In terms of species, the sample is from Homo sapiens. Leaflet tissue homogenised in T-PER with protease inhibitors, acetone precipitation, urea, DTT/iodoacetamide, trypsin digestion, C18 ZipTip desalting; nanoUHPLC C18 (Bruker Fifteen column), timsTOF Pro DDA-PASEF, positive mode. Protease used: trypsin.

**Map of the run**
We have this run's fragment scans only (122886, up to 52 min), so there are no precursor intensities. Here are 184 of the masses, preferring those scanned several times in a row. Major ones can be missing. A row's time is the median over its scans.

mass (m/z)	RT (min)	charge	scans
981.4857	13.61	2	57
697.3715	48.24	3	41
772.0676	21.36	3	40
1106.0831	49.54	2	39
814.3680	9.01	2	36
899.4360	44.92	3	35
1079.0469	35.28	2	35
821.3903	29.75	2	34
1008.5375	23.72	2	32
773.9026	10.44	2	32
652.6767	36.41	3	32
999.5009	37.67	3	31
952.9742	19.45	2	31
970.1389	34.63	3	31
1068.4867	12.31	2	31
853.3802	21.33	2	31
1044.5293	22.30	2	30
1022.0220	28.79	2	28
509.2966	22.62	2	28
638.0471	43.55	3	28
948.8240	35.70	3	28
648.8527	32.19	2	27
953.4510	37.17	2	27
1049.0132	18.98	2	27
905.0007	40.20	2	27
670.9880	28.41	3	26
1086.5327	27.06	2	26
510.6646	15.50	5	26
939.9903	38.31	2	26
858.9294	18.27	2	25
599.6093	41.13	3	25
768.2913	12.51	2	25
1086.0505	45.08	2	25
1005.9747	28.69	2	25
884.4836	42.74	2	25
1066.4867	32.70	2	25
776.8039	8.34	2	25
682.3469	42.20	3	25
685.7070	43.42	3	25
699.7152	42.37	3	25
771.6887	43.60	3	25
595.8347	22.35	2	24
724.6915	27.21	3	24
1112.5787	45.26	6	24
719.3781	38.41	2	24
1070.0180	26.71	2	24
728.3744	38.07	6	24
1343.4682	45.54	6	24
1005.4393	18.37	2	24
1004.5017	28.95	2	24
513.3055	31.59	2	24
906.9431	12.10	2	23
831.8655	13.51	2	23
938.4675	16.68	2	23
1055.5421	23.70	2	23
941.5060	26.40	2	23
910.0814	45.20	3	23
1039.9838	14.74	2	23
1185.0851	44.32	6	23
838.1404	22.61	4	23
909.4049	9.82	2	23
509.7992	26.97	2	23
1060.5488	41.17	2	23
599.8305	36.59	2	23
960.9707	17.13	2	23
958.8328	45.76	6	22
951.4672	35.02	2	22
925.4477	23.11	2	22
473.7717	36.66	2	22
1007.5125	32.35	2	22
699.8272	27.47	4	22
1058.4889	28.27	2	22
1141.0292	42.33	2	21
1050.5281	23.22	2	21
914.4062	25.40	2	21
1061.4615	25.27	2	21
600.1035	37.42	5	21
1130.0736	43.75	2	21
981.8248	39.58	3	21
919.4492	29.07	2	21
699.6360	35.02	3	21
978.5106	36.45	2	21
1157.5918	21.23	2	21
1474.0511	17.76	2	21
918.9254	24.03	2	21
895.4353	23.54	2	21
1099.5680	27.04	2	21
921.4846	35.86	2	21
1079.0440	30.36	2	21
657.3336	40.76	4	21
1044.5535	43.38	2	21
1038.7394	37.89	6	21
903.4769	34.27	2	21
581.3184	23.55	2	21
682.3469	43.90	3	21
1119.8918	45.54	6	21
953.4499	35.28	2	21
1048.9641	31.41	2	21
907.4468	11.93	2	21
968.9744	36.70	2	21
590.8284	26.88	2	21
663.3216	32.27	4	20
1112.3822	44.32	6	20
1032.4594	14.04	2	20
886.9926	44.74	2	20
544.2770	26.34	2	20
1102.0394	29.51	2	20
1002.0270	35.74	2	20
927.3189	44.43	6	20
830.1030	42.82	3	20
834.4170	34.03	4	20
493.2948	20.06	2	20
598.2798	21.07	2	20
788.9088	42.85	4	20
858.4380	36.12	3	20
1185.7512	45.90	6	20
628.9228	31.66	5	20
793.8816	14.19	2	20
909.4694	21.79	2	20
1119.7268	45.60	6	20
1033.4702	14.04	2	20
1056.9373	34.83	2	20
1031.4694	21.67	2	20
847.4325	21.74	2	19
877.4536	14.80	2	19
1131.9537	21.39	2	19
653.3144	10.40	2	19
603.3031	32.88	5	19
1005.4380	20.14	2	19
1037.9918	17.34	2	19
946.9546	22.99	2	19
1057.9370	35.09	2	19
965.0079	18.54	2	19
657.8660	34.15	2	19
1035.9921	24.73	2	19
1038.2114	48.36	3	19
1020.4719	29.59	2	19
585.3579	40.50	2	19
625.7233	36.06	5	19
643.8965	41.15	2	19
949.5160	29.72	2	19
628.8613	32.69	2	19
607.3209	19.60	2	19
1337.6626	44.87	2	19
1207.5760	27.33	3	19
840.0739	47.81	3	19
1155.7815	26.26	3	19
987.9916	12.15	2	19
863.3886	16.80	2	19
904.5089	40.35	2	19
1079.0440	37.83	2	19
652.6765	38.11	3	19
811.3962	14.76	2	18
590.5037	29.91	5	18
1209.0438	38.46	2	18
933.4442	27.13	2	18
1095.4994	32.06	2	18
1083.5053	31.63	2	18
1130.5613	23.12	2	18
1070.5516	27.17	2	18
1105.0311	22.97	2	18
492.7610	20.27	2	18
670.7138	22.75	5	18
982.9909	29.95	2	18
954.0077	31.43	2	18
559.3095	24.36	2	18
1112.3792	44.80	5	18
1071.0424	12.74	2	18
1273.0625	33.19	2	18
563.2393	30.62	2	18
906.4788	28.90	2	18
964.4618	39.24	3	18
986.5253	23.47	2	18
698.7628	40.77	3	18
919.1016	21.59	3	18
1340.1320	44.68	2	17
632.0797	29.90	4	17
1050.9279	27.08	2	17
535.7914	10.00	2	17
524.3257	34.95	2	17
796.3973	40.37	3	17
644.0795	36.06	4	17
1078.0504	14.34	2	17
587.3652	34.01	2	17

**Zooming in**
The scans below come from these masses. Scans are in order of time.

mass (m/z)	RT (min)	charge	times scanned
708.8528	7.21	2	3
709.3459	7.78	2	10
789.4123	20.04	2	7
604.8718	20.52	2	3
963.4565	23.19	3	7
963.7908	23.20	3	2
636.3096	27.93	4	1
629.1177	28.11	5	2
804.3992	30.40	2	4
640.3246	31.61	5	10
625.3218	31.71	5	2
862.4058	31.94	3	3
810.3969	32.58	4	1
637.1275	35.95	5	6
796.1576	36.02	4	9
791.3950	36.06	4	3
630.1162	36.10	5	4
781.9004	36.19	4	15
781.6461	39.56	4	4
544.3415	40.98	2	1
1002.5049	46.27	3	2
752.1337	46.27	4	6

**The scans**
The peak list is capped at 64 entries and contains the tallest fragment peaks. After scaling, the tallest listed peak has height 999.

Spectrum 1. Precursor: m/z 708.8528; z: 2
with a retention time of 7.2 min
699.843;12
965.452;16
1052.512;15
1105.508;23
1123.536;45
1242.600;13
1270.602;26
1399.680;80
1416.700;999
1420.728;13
Ranked matches:
* RSENINHNSAFK (prob. 0.90)
Assignments: 699.843 (parent-H2O(2+)), 965.452 (b8), 1105.508 (b10-H2O), 1123.536 (b10), 1242.600 (y11-H2O), 1270.602 (b11), 1416.700 (parent)

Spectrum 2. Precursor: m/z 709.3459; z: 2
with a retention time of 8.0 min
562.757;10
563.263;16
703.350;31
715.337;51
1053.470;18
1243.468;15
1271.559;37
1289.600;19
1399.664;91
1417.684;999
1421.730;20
Ranked matches:
* RSENIN(deam)HNSAFK (prob. 0.70)
* RSEN(deam)INHNSAFK (prob. 0.15)
The doubt is over which residue is modified.
Assignments under the best match: 562.757 (b10(2+)), 703.350 (y6), 715.337 (b6), 1053.470 (b9), 1417.684 (parent)

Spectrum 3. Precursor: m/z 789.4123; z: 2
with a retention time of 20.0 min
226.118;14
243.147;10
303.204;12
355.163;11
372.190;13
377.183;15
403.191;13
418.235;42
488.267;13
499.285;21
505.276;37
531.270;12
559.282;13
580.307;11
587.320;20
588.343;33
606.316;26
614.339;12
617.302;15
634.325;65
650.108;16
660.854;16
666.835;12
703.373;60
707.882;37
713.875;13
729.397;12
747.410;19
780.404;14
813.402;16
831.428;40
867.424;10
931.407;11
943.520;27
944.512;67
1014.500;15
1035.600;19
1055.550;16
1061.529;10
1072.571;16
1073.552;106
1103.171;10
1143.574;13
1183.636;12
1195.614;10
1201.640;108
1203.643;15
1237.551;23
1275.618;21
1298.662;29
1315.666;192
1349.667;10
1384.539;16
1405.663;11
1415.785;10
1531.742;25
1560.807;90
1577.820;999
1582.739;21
Ranked matches:
* INFVGGN(deam)KLQSTGNK (prob. 0.30)
* IN(deam)FVGGNKLQSTGNK (prob. 0.05)
The doubt is over which residue is modified.
Assignments under the best match: 580.307 (b11(2+)), 634.325 (y6), 729.397 (y7-H2O), 747.410 (y7), 780.404 (parent-H2O(2+)), 831.428 (b8), 944.512 (b9), 1055.550 (b10-NH3), 1072.571 (b10), 1203.643 (y12), 1577.820 (parent)

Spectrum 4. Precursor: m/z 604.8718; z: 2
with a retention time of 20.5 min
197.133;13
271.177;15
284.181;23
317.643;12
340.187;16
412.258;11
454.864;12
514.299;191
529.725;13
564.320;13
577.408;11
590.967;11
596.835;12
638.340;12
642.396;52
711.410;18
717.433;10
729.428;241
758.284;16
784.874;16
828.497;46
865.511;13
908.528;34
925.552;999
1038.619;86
Ranked matches: no reliable match

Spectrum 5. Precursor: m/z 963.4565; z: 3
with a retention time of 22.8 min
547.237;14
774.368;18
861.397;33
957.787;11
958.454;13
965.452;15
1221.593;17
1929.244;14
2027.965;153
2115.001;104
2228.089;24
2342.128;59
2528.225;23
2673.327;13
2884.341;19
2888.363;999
Ranked matches:
* SEGSSVNLSPPLEQC(cam)VPDRGQQYQGR (prob. 0.60)
Assignments: 547.237 (b6), 774.368 (b8), 861.397 (b9), 957.787 (parent-NH3(3+)), 958.454 (b10), 2027.965 (y17), 2115.001 (y18), 2228.089 (y19), 2342.128 (y20), 2528.225 (y22), 2888.363 (parent)

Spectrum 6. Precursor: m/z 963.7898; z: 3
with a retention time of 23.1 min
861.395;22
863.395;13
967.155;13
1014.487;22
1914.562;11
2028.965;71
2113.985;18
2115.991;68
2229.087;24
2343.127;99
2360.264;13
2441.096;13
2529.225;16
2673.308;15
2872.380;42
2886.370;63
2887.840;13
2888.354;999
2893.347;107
Ranked matches:
* SEGSSVNLSPPLEQC(cam)VPDRGQQYQ(deam)GR (prob. 0.10)
* SEGSSVNLSPPLEQC(cam)VPDRGQ(deam)QYQGR (prob. 0.10)
* SEGSSVNLSPPLEQC(cam)VPDRGQQ(deam)YQGR (prob. 0.10)
* SEGSSVNLSPPLEQ(deam)C(cam)VPDRGQQYQGR (prob. 0.10)
The doubt is over which residue is modified.
Assignments under the best match: 861.395 (b9), 2028.965 (y17), 2115.991 (y18), 2229.087 (y19), 2343.127 (y20), 2529.225 (y22), 2673.308 (y24)

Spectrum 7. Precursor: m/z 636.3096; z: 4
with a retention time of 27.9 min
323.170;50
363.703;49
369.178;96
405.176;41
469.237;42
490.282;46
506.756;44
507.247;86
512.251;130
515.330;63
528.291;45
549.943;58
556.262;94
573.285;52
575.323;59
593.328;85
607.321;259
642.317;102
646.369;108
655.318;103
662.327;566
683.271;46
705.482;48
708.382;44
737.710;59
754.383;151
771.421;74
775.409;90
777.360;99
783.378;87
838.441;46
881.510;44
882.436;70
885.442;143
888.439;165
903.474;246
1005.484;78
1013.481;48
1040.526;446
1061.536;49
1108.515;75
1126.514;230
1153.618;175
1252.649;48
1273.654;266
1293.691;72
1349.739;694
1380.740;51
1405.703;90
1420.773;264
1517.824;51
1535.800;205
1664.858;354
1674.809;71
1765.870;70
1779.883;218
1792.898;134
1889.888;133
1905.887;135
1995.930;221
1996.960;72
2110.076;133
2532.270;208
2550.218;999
Ranked matches:
* GAFASLSELHC(cam)DKLHVDPENFR (prob. 0.90)
Assignments: 507.247 (b10(2+)), 556.262 (b15(3+)), 662.327 (y5), 777.360 (y6), 1013.481 (y8), 1765.870 (b16), 1779.883 (y14), 1995.930 (y16)

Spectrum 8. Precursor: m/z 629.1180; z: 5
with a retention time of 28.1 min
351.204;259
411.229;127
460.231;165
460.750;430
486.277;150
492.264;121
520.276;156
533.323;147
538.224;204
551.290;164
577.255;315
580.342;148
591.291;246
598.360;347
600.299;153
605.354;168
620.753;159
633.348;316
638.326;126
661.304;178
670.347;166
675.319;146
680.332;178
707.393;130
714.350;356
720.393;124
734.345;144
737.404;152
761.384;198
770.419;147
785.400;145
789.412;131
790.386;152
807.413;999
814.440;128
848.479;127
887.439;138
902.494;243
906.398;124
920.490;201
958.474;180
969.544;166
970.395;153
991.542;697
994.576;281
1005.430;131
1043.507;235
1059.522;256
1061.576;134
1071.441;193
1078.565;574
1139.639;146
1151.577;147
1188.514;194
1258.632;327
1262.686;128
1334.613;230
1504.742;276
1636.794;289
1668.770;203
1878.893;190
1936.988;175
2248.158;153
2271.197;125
Ranked matches:
* KVADALTN(deam)AVAHVDDM(ox)PNALSALSDLHAHK (prob. 0.85)
Assignments: 460.750 (y8(2+)), 492.264 (y4), 580.342 (b6-H2O), 598.360 (b6), 605.354 (y5), 720.393 (y6), 737.404 (y14(2+)), 761.384 (b15(2+)), 789.412 (y7-H2O), 790.386 (y7-NH3), 807.413 (y7), 814.440 (b8), 902.494 (y8-H2O), 920.490 (y8), 991.542 (y9), 1078.565 (y10), 1262.686 (y12), 1504.742 (b15-NH3), 1668.770 (b16)

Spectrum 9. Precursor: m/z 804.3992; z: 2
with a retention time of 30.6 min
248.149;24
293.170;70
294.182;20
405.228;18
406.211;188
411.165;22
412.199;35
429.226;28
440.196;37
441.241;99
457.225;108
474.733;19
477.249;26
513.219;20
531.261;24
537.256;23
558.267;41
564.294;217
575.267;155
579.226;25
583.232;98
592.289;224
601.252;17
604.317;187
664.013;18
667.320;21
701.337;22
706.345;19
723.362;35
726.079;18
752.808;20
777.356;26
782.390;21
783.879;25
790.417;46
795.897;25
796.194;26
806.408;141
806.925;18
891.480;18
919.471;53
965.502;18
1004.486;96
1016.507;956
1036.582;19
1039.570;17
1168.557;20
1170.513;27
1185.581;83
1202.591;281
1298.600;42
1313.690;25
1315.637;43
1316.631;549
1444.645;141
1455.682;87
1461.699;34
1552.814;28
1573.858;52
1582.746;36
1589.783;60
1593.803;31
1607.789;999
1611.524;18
Ranked matches:
* YKNWPESVYFFK (prob. 0.99)
Assignments: 294.182 (y2), 406.211 (b3), 429.226 (int(KNW)), 564.294 (a4), 575.267 (b4-NH3), 592.289 (b4), 604.317 (y4), 790.417 (y6), 795.897 (parent-NH3(2+)), 919.471 (y7), 1004.486 (b8), 1016.507 (y8), 1185.581 (y9-NH3), 1202.591 (y9), 1298.600 (y10-H2O), 1316.631 (y10), 1444.645 (b11-NH3), 1461.699 (b11), 1607.789 (parent)

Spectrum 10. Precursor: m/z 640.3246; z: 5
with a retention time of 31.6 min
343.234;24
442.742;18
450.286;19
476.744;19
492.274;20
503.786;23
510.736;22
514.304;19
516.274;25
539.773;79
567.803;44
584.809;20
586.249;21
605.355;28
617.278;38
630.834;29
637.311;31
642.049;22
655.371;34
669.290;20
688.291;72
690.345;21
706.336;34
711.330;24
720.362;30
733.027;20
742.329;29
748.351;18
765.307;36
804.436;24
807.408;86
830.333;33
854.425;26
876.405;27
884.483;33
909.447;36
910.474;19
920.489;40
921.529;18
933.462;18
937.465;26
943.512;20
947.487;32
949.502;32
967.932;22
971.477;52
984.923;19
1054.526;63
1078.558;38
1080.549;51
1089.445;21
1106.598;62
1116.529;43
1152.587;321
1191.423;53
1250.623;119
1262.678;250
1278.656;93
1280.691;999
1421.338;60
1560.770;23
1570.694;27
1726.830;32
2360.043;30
Ranked matches:
* KVADALTNAVAH(cam)VDDM(ox)PNALSALSDLHAHK (prob. 0.20)
* KVADALTNAVAHVD(cam)DM(ox)PNALSALSDLHAHK (prob. 0.05)
* KVADALTNAVAHVDD(cam)M(ox)PNALSALSDLHAHK (prob. 0.05)
The doubt is over which residue is modified.
Assignments under the best match: 442.742 (b9(2+)), 492.274 (y4), 605.355 (y5), 807.408 (y7), 884.483 (b9), 920.489 (y8), 1078.558 (y10), 1262.678 (y12), 1560.770 (b15-NH3)

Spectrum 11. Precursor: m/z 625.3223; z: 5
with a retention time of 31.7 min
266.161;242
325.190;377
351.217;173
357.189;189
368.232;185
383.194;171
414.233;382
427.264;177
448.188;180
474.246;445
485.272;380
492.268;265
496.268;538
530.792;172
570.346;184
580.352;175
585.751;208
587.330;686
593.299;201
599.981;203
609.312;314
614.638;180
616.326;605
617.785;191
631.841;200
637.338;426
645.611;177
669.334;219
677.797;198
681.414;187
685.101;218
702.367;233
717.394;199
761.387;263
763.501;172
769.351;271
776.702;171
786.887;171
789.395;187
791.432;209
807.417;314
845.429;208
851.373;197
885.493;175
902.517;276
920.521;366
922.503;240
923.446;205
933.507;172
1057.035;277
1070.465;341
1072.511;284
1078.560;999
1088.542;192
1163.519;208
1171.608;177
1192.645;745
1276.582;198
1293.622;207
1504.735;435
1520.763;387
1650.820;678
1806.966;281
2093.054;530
Ranked matches: unassigned

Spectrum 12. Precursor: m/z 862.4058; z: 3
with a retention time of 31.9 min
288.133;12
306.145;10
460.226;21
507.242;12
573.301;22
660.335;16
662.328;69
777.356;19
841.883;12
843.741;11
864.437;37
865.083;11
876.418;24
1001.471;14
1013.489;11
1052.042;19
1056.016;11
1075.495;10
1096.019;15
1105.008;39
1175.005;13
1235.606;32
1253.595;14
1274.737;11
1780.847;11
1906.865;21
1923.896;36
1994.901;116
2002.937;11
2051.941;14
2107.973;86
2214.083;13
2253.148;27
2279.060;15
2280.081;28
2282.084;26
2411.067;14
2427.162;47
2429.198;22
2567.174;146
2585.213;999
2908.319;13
Ranked matches:
* (carb)-GAFASLSELHC(cam)DKLHVDPENFR (prob. 0.35)
Assignments: 507.242 (y8(2+)), 662.328 (y5), 777.356 (y6), 876.418 (y7), 1013.489 (y8), 1075.495 (b19(2+)), 1906.865 (b17-NH3), 1923.896 (b17), 2002.937 (b18-H2O), 2411.067 (b21), 2585.213 (parent)

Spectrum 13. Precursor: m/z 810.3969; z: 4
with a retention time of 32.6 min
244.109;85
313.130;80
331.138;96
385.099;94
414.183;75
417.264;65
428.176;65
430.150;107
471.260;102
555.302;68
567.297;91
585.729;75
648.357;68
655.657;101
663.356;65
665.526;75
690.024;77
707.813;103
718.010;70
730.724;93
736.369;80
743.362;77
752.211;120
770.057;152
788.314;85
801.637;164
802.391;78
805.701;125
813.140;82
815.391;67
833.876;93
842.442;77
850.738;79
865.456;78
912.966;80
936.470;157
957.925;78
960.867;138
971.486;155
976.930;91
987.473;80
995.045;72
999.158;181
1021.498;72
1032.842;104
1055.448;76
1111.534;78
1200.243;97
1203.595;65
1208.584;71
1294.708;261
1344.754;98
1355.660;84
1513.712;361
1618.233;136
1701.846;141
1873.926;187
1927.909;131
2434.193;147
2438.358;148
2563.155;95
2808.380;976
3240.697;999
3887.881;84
Ranked matches:
* GWSTPPIC(cam)SFTKGEC(cam)HVPILEANVDAQPK (prob. 0.90)
Assignments: 244.109 (b2), 313.130 (b3-H2O), 331.138 (b3), 414.183 (b4-H2O), 842.442 (y8), 936.470 (y25(3+)), 971.486 (y9), 1294.708 (y12)

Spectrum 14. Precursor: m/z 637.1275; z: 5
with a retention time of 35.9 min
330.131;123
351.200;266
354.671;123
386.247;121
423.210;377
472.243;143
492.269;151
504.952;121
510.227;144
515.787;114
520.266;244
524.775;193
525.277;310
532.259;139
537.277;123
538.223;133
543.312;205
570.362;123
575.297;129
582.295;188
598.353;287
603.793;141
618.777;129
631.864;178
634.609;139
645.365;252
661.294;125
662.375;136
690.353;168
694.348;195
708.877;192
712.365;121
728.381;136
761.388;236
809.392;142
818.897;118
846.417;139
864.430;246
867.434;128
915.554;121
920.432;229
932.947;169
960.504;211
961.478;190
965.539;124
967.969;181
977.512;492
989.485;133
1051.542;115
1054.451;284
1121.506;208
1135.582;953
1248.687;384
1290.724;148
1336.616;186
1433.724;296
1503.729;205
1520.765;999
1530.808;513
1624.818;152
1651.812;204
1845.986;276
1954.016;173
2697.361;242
Ranked matches:
* KVADALTNAVAHVDDMPNALSALSDLH(cam)AHK (prob. 0.15)
* KVADALTNAVAHVDDMPNALSALSDLHAH(cam)K (prob. 0.15)
The doubt is over which residue is modified.
Assignments under the best match: 330.131 (int(VDD)), 510.227 (int(SDLH(cam))), 524.775 (y9(2+)), 532.259 (y4-NH3), 570.362 (a6), 598.353 (b6), 662.375 (y5), 708.877 (y13-NH3(2+)), 846.417 (y7-H2O), 864.430 (y7), 960.504 (y8-NH3), 965.539 (b10-H2O), 977.512 (y8), 1135.582 (y10), 1248.687 (y11), 1290.724 (b13), 1433.724 (y13), 1503.729 (b15-NH3), 1520.765 (b15), 1530.808 (y14), 1651.812 (b16), 2697.361 (y25)

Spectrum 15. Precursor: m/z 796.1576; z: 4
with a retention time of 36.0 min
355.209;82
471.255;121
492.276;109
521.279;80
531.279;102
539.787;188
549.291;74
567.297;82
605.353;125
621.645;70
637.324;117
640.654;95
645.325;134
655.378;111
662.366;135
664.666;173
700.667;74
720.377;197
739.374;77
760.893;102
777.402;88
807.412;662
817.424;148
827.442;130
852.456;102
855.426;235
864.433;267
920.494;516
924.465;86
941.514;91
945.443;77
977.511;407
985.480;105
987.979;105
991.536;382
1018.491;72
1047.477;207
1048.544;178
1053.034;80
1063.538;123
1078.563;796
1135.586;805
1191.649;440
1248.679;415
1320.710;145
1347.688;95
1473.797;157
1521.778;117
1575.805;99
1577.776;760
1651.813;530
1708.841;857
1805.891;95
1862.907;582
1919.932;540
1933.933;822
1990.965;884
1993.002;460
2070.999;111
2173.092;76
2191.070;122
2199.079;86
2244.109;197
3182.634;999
Ranked matches: none found

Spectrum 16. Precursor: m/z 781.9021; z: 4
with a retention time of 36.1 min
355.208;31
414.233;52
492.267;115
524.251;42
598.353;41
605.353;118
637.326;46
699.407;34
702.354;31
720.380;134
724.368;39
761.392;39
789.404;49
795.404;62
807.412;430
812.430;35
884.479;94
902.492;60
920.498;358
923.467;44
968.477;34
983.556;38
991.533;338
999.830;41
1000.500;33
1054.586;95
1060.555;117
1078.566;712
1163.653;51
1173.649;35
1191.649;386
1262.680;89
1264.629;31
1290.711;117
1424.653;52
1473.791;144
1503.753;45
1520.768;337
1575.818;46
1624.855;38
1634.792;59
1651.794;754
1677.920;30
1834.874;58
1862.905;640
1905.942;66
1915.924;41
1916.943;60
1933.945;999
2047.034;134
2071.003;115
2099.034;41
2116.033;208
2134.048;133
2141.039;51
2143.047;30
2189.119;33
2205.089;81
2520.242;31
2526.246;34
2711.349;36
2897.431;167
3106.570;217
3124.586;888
Relative to scan 8, this peptide measures about 16.97 Da lighter. Shared peaks include that scan's y4, y5, y6, y7, y8, y9, y10 and y12. Moved by the same mass: that scan's b16 to 1651.794.
Ranked matches:
* KVADALTNAVAHVDDMPNALSALSDLHAHK (prob. 0.99)
Assignments: 355.208 (y3), 414.233 (b4), 492.267 (y4), 598.353 (b6), 605.353 (y5), 699.407 (b7), 720.380 (y6), 789.404 (y7-H2O), 807.412 (y7), 884.479 (b9), 902.492 (y8-H2O), 920.498 (y8), 983.556 (b10), 991.533 (y9), 1054.586 (b11), 1060.555 (y10-H2O), 1078.566 (y10), 1163.653 (a12), 1173.649 (b12-H2O), 1191.649 (b12), 1262.680 (y12), 1290.711 (b13), 1473.791 (y14), 1503.753 (b15-NH3), 1520.768 (b15), 1634.792 (b16-NH3), 1651.794 (b16), 1834.874 (y17), 1862.905 (b18), 1905.942 (a19), 1915.924 (b19-H2O), 1916.943 (b19-NH3), 1933.945 (b19), 2047.034 (b20), 2071.003 (y19), 2116.033 (b21-H2O), 2134.048 (b21), 2205.089 (b22), 2520.242 (b25), 2711.349 (y26), 2897.431 (y28), 3124.586 (parent)

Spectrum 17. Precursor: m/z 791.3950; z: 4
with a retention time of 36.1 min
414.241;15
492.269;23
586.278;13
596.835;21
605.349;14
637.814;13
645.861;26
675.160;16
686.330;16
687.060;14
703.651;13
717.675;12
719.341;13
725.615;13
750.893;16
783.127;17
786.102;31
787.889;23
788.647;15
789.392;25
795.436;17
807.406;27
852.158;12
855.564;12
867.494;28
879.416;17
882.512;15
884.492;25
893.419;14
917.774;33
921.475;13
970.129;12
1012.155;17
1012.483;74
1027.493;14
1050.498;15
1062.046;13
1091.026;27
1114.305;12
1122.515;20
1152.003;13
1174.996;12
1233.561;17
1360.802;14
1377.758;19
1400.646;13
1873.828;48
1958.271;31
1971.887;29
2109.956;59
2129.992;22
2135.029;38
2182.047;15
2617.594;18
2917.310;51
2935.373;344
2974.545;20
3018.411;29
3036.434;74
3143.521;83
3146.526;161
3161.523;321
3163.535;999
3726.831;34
Ranked matches:
* KVADALTNAVAHVDDM(ox)PNALSALSDLHAHK plus a sodium ion in place of a proton (+21.982 Da), site not determined (prob. 0.35)
Assignments: 414.241 (b4), 492.269 (y4), 605.349 (y5), 645.861 (b13(2+)), 703.651 (y19(3+)), 789.392 (y7-H2O), 795.436 (b8-H2O), 807.406 (y7), 879.416 (y16(2+)), 884.492 (b9), 1012.155 (y29(3+)), 1971.887 (b19), 2935.373 (y28)

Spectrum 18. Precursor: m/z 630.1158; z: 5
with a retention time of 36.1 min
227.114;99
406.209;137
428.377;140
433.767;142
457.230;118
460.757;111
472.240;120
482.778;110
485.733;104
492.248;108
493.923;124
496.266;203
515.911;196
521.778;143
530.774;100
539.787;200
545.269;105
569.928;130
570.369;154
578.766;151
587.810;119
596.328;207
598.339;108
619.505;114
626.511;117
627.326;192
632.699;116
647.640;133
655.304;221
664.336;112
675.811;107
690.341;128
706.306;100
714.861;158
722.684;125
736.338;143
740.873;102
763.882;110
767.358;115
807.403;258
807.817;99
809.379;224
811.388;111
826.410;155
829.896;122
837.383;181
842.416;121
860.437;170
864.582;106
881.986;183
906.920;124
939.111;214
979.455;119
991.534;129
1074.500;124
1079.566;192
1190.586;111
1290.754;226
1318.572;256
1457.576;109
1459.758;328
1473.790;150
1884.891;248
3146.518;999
Ranked matches:
* KVADALTNAVAHVDDMPNALSALSDLHAHK with a sodium ion in place of a proton (+21.982 Da) (unlocalised) (prob. 0.40)
Assignments: 460.757 (y8(2+)), 496.266 (y9(2+)), 530.774 (y10-H2O(2+)), 539.787 (y10(2+)), 587.810 (b12-NH3(2+)), 596.328 (b12(2+)), 626.511 (parent-H2O(5+)), 690.341 (b20(3+)), 807.403 (y7), 860.437 (y16(2+)), 991.534 (y9), 1473.790 (y14), 1884.891 (b18)

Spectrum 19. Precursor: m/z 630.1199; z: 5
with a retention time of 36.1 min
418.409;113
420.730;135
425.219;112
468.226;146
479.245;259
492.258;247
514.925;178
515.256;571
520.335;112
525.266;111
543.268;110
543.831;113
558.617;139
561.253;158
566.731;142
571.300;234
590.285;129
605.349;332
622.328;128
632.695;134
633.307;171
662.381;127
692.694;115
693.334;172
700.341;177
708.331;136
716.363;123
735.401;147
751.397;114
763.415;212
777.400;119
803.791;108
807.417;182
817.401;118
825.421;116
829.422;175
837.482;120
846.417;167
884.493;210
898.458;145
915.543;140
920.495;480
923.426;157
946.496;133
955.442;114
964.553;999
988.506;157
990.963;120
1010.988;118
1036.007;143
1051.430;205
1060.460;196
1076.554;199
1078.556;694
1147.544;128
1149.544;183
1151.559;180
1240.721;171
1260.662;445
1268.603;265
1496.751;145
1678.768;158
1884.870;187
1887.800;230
Ranked matches:
* KVADALTNAVAHVDDMPNALSALSDLHAHK, carrying a sodium ion in place of a proton (+21.982 Da) at an undetermined site (prob. 0.40)
Assignments: 492.258 (y4), 514.925 (b15(3+)), 605.349 (y5), 807.417 (y7), 920.495 (y8), 988.506 (b10-NH3), 1036.007 (y19(2+)), 1076.554 (b11), 1078.556 (y10), 1884.870 (b18)

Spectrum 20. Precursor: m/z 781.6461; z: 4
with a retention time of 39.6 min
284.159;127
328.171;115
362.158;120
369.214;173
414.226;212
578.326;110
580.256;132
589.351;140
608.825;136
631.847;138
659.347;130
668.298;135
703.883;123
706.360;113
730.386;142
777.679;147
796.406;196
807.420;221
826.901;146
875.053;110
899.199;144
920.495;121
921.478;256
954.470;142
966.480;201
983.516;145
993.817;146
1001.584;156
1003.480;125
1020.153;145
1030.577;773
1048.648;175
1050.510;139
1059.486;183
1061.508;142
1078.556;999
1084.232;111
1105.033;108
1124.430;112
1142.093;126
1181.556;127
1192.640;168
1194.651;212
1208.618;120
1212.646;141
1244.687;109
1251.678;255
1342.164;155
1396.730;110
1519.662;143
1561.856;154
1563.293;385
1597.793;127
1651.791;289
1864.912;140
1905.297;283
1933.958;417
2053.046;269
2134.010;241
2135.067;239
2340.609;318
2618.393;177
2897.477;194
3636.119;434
Ranked matches:
* KVADALTN(-nh3)AVAHVDDM(ox)PNALSALSDLHAHK (prob. 0.20)
* KVADALTNAVAHVDDM(ox)PN(-nh3)ALSALSDLHAHK (prob. 0.10)
The doubt is over which residue is modified.
Assignments under the best match: 631.847 (y12(2+)), 796.406 (b8), 807.420 (y7), 920.495 (y8), 966.480 (y18-H2O(2+)), 1078.556 (y10), 1244.687 (y12-H2O)

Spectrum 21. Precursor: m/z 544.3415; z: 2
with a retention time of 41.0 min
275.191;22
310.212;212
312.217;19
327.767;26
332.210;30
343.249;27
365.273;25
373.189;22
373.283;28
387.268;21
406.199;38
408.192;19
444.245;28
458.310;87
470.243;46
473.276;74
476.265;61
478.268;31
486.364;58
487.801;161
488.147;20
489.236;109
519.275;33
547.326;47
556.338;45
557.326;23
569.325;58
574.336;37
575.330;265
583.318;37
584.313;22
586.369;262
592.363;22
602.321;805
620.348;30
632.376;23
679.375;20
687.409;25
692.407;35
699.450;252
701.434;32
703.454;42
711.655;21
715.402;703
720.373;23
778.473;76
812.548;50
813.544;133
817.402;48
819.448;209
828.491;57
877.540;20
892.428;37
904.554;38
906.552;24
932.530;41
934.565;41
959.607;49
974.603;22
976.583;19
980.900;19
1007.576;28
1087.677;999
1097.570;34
Ranked matches: unidentified

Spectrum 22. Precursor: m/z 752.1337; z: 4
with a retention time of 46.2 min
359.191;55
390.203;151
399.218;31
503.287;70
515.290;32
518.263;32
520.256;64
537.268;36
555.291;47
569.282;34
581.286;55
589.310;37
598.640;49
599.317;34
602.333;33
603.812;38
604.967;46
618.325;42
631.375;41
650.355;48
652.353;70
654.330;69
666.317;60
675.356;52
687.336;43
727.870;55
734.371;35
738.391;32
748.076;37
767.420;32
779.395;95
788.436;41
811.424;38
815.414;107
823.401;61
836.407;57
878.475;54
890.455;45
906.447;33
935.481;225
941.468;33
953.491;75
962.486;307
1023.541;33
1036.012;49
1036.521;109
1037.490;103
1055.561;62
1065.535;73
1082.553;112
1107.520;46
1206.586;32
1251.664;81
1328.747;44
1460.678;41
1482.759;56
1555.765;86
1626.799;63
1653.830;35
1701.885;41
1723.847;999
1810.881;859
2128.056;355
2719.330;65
Ranked matches:
* IFELFEVGFLSPATFTVYEYHRPDK (prob. 0.99)
Assignments: 359.191 (y3), 390.203 (b3), 503.287 (b4), 515.290 (y4), 518.263 (int(PATFT)), 537.268 (int(FELF)), 650.355 (b5), 652.353 (y5), 654.330 (y10(2+)), 727.870 (y11(2+)), 779.395 (b6), 815.414 (y6), 878.475 (b7), 935.481 (b8), 953.491 (y16-H2O(2+)), 962.486 (y16(2+)), 1036.012 (y17(2+)), 1036.521 (y17(2+) isotope), 1082.553 (b9), 1107.520 (y8), 1206.586 (y9), 1555.765 (y12), 1626.799 (y13), 1723.847 (y14), 1810.881 (y15), 2128.056 (y18)

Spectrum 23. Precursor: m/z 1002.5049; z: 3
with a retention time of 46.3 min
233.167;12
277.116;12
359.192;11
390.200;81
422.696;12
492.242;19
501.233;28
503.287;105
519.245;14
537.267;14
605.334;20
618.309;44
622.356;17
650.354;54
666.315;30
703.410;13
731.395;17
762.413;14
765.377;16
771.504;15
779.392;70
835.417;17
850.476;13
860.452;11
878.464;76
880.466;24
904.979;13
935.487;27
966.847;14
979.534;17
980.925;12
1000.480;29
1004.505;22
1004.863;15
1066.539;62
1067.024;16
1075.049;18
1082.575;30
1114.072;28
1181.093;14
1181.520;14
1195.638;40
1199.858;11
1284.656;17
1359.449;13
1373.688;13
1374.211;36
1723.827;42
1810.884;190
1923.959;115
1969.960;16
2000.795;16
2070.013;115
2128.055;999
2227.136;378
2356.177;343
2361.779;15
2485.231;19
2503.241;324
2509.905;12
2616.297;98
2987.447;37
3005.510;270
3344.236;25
The same neutral mass as scan 22, at another charge and at about the same time. Recurring here: that scan's b6, b7, b8, b9, y3, y14, y15 and y18.
Ranked matches:
* IFELFEVGFLSPATFTVYEYHRPDK (prob. 0.90)
Assignments: 233.167 (a2), 277.116 (int(FE)), 359.192 (y3), 390.200 (b3), 503.287 (b4), 519.245 (int(ELFE)), 537.267 (int(FELF)), 622.356 (a5), 650.354 (b5), 779.392 (b6), 850.476 (a7), 860.452 (b7-H2O), 878.464 (b7), 935.487 (b8), 1082.575 (b9), 1114.072 (y19(2+)), 1195.638 (b10), 1723.827 (y14), 1810.884 (y15), 1923.959 (y16), 2128.055 (y18), 2227.136 (y19), 2356.177 (y20), 2485.231 (y21-H2O), 2503.241 (y21), 2616.297 (y22), 3005.510 (parent)

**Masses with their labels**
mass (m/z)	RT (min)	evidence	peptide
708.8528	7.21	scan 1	RSENINHNSAFK
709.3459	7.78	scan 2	RSENIN(deam)HNSAFK (site uncertain)
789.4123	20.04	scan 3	INFVGGN(deam)KLQSTGNK (only a guess)
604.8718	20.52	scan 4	unassigned
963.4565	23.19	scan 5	SEGSSVNLSPPLEQC(cam)VPDRGQQYQGR (uncertain)
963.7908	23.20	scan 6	SEGSSVNLSPPLEQC(cam)VPDRGQQYQ(deam)GR (only a guess)
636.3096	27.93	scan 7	GAFASLSELHC(cam)DKLHVDPENFR
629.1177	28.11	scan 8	KVADALTN(deam)AVAHVDDM(ox)PNALSALSDLHAHK
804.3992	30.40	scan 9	YKNWPESVYFFK
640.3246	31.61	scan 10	KVADALTNAVAH(cam)VDDM(ox)PNALSALSDLHAHK (only a guess)
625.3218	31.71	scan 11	unassigned
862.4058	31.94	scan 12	(carb)-GAFASLSELHC(cam)DKLHVDPENFR (only a guess)
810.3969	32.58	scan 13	GWSTPPIC(cam)SFTKGEC(cam)HVPILEANVDAQPK
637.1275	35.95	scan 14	KVADALTNAVAHVDDMPNALSALSDLH(cam)AHK (only a guess)
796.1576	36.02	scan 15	unassigned
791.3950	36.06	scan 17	KVADALTNAVAHVDDM(ox)PNALSALSDLHAHK plus a sodium ion in place of a proton (+21.982 Da), site not determined (only a guess)
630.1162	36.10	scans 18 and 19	KVADALTNAVAHVDDMPNALSALSDLHAHK and a sodium ion in place of a proton (+21.982 Da), position not fixed by the fragments (only a guess)
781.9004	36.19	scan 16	KVADALTNAVAHVDDMPNALSALSDLHAHK
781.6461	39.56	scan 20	KVADALTN(-nh3)AVAHVDDM(ox)PNALSALSDLHAHK (only a guess)
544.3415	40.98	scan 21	unassigned
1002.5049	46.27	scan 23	IFELFEVGFLSPATFTVYEYHRPDK
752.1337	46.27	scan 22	IFELFEVGFLSPATFTVYEYHRPDK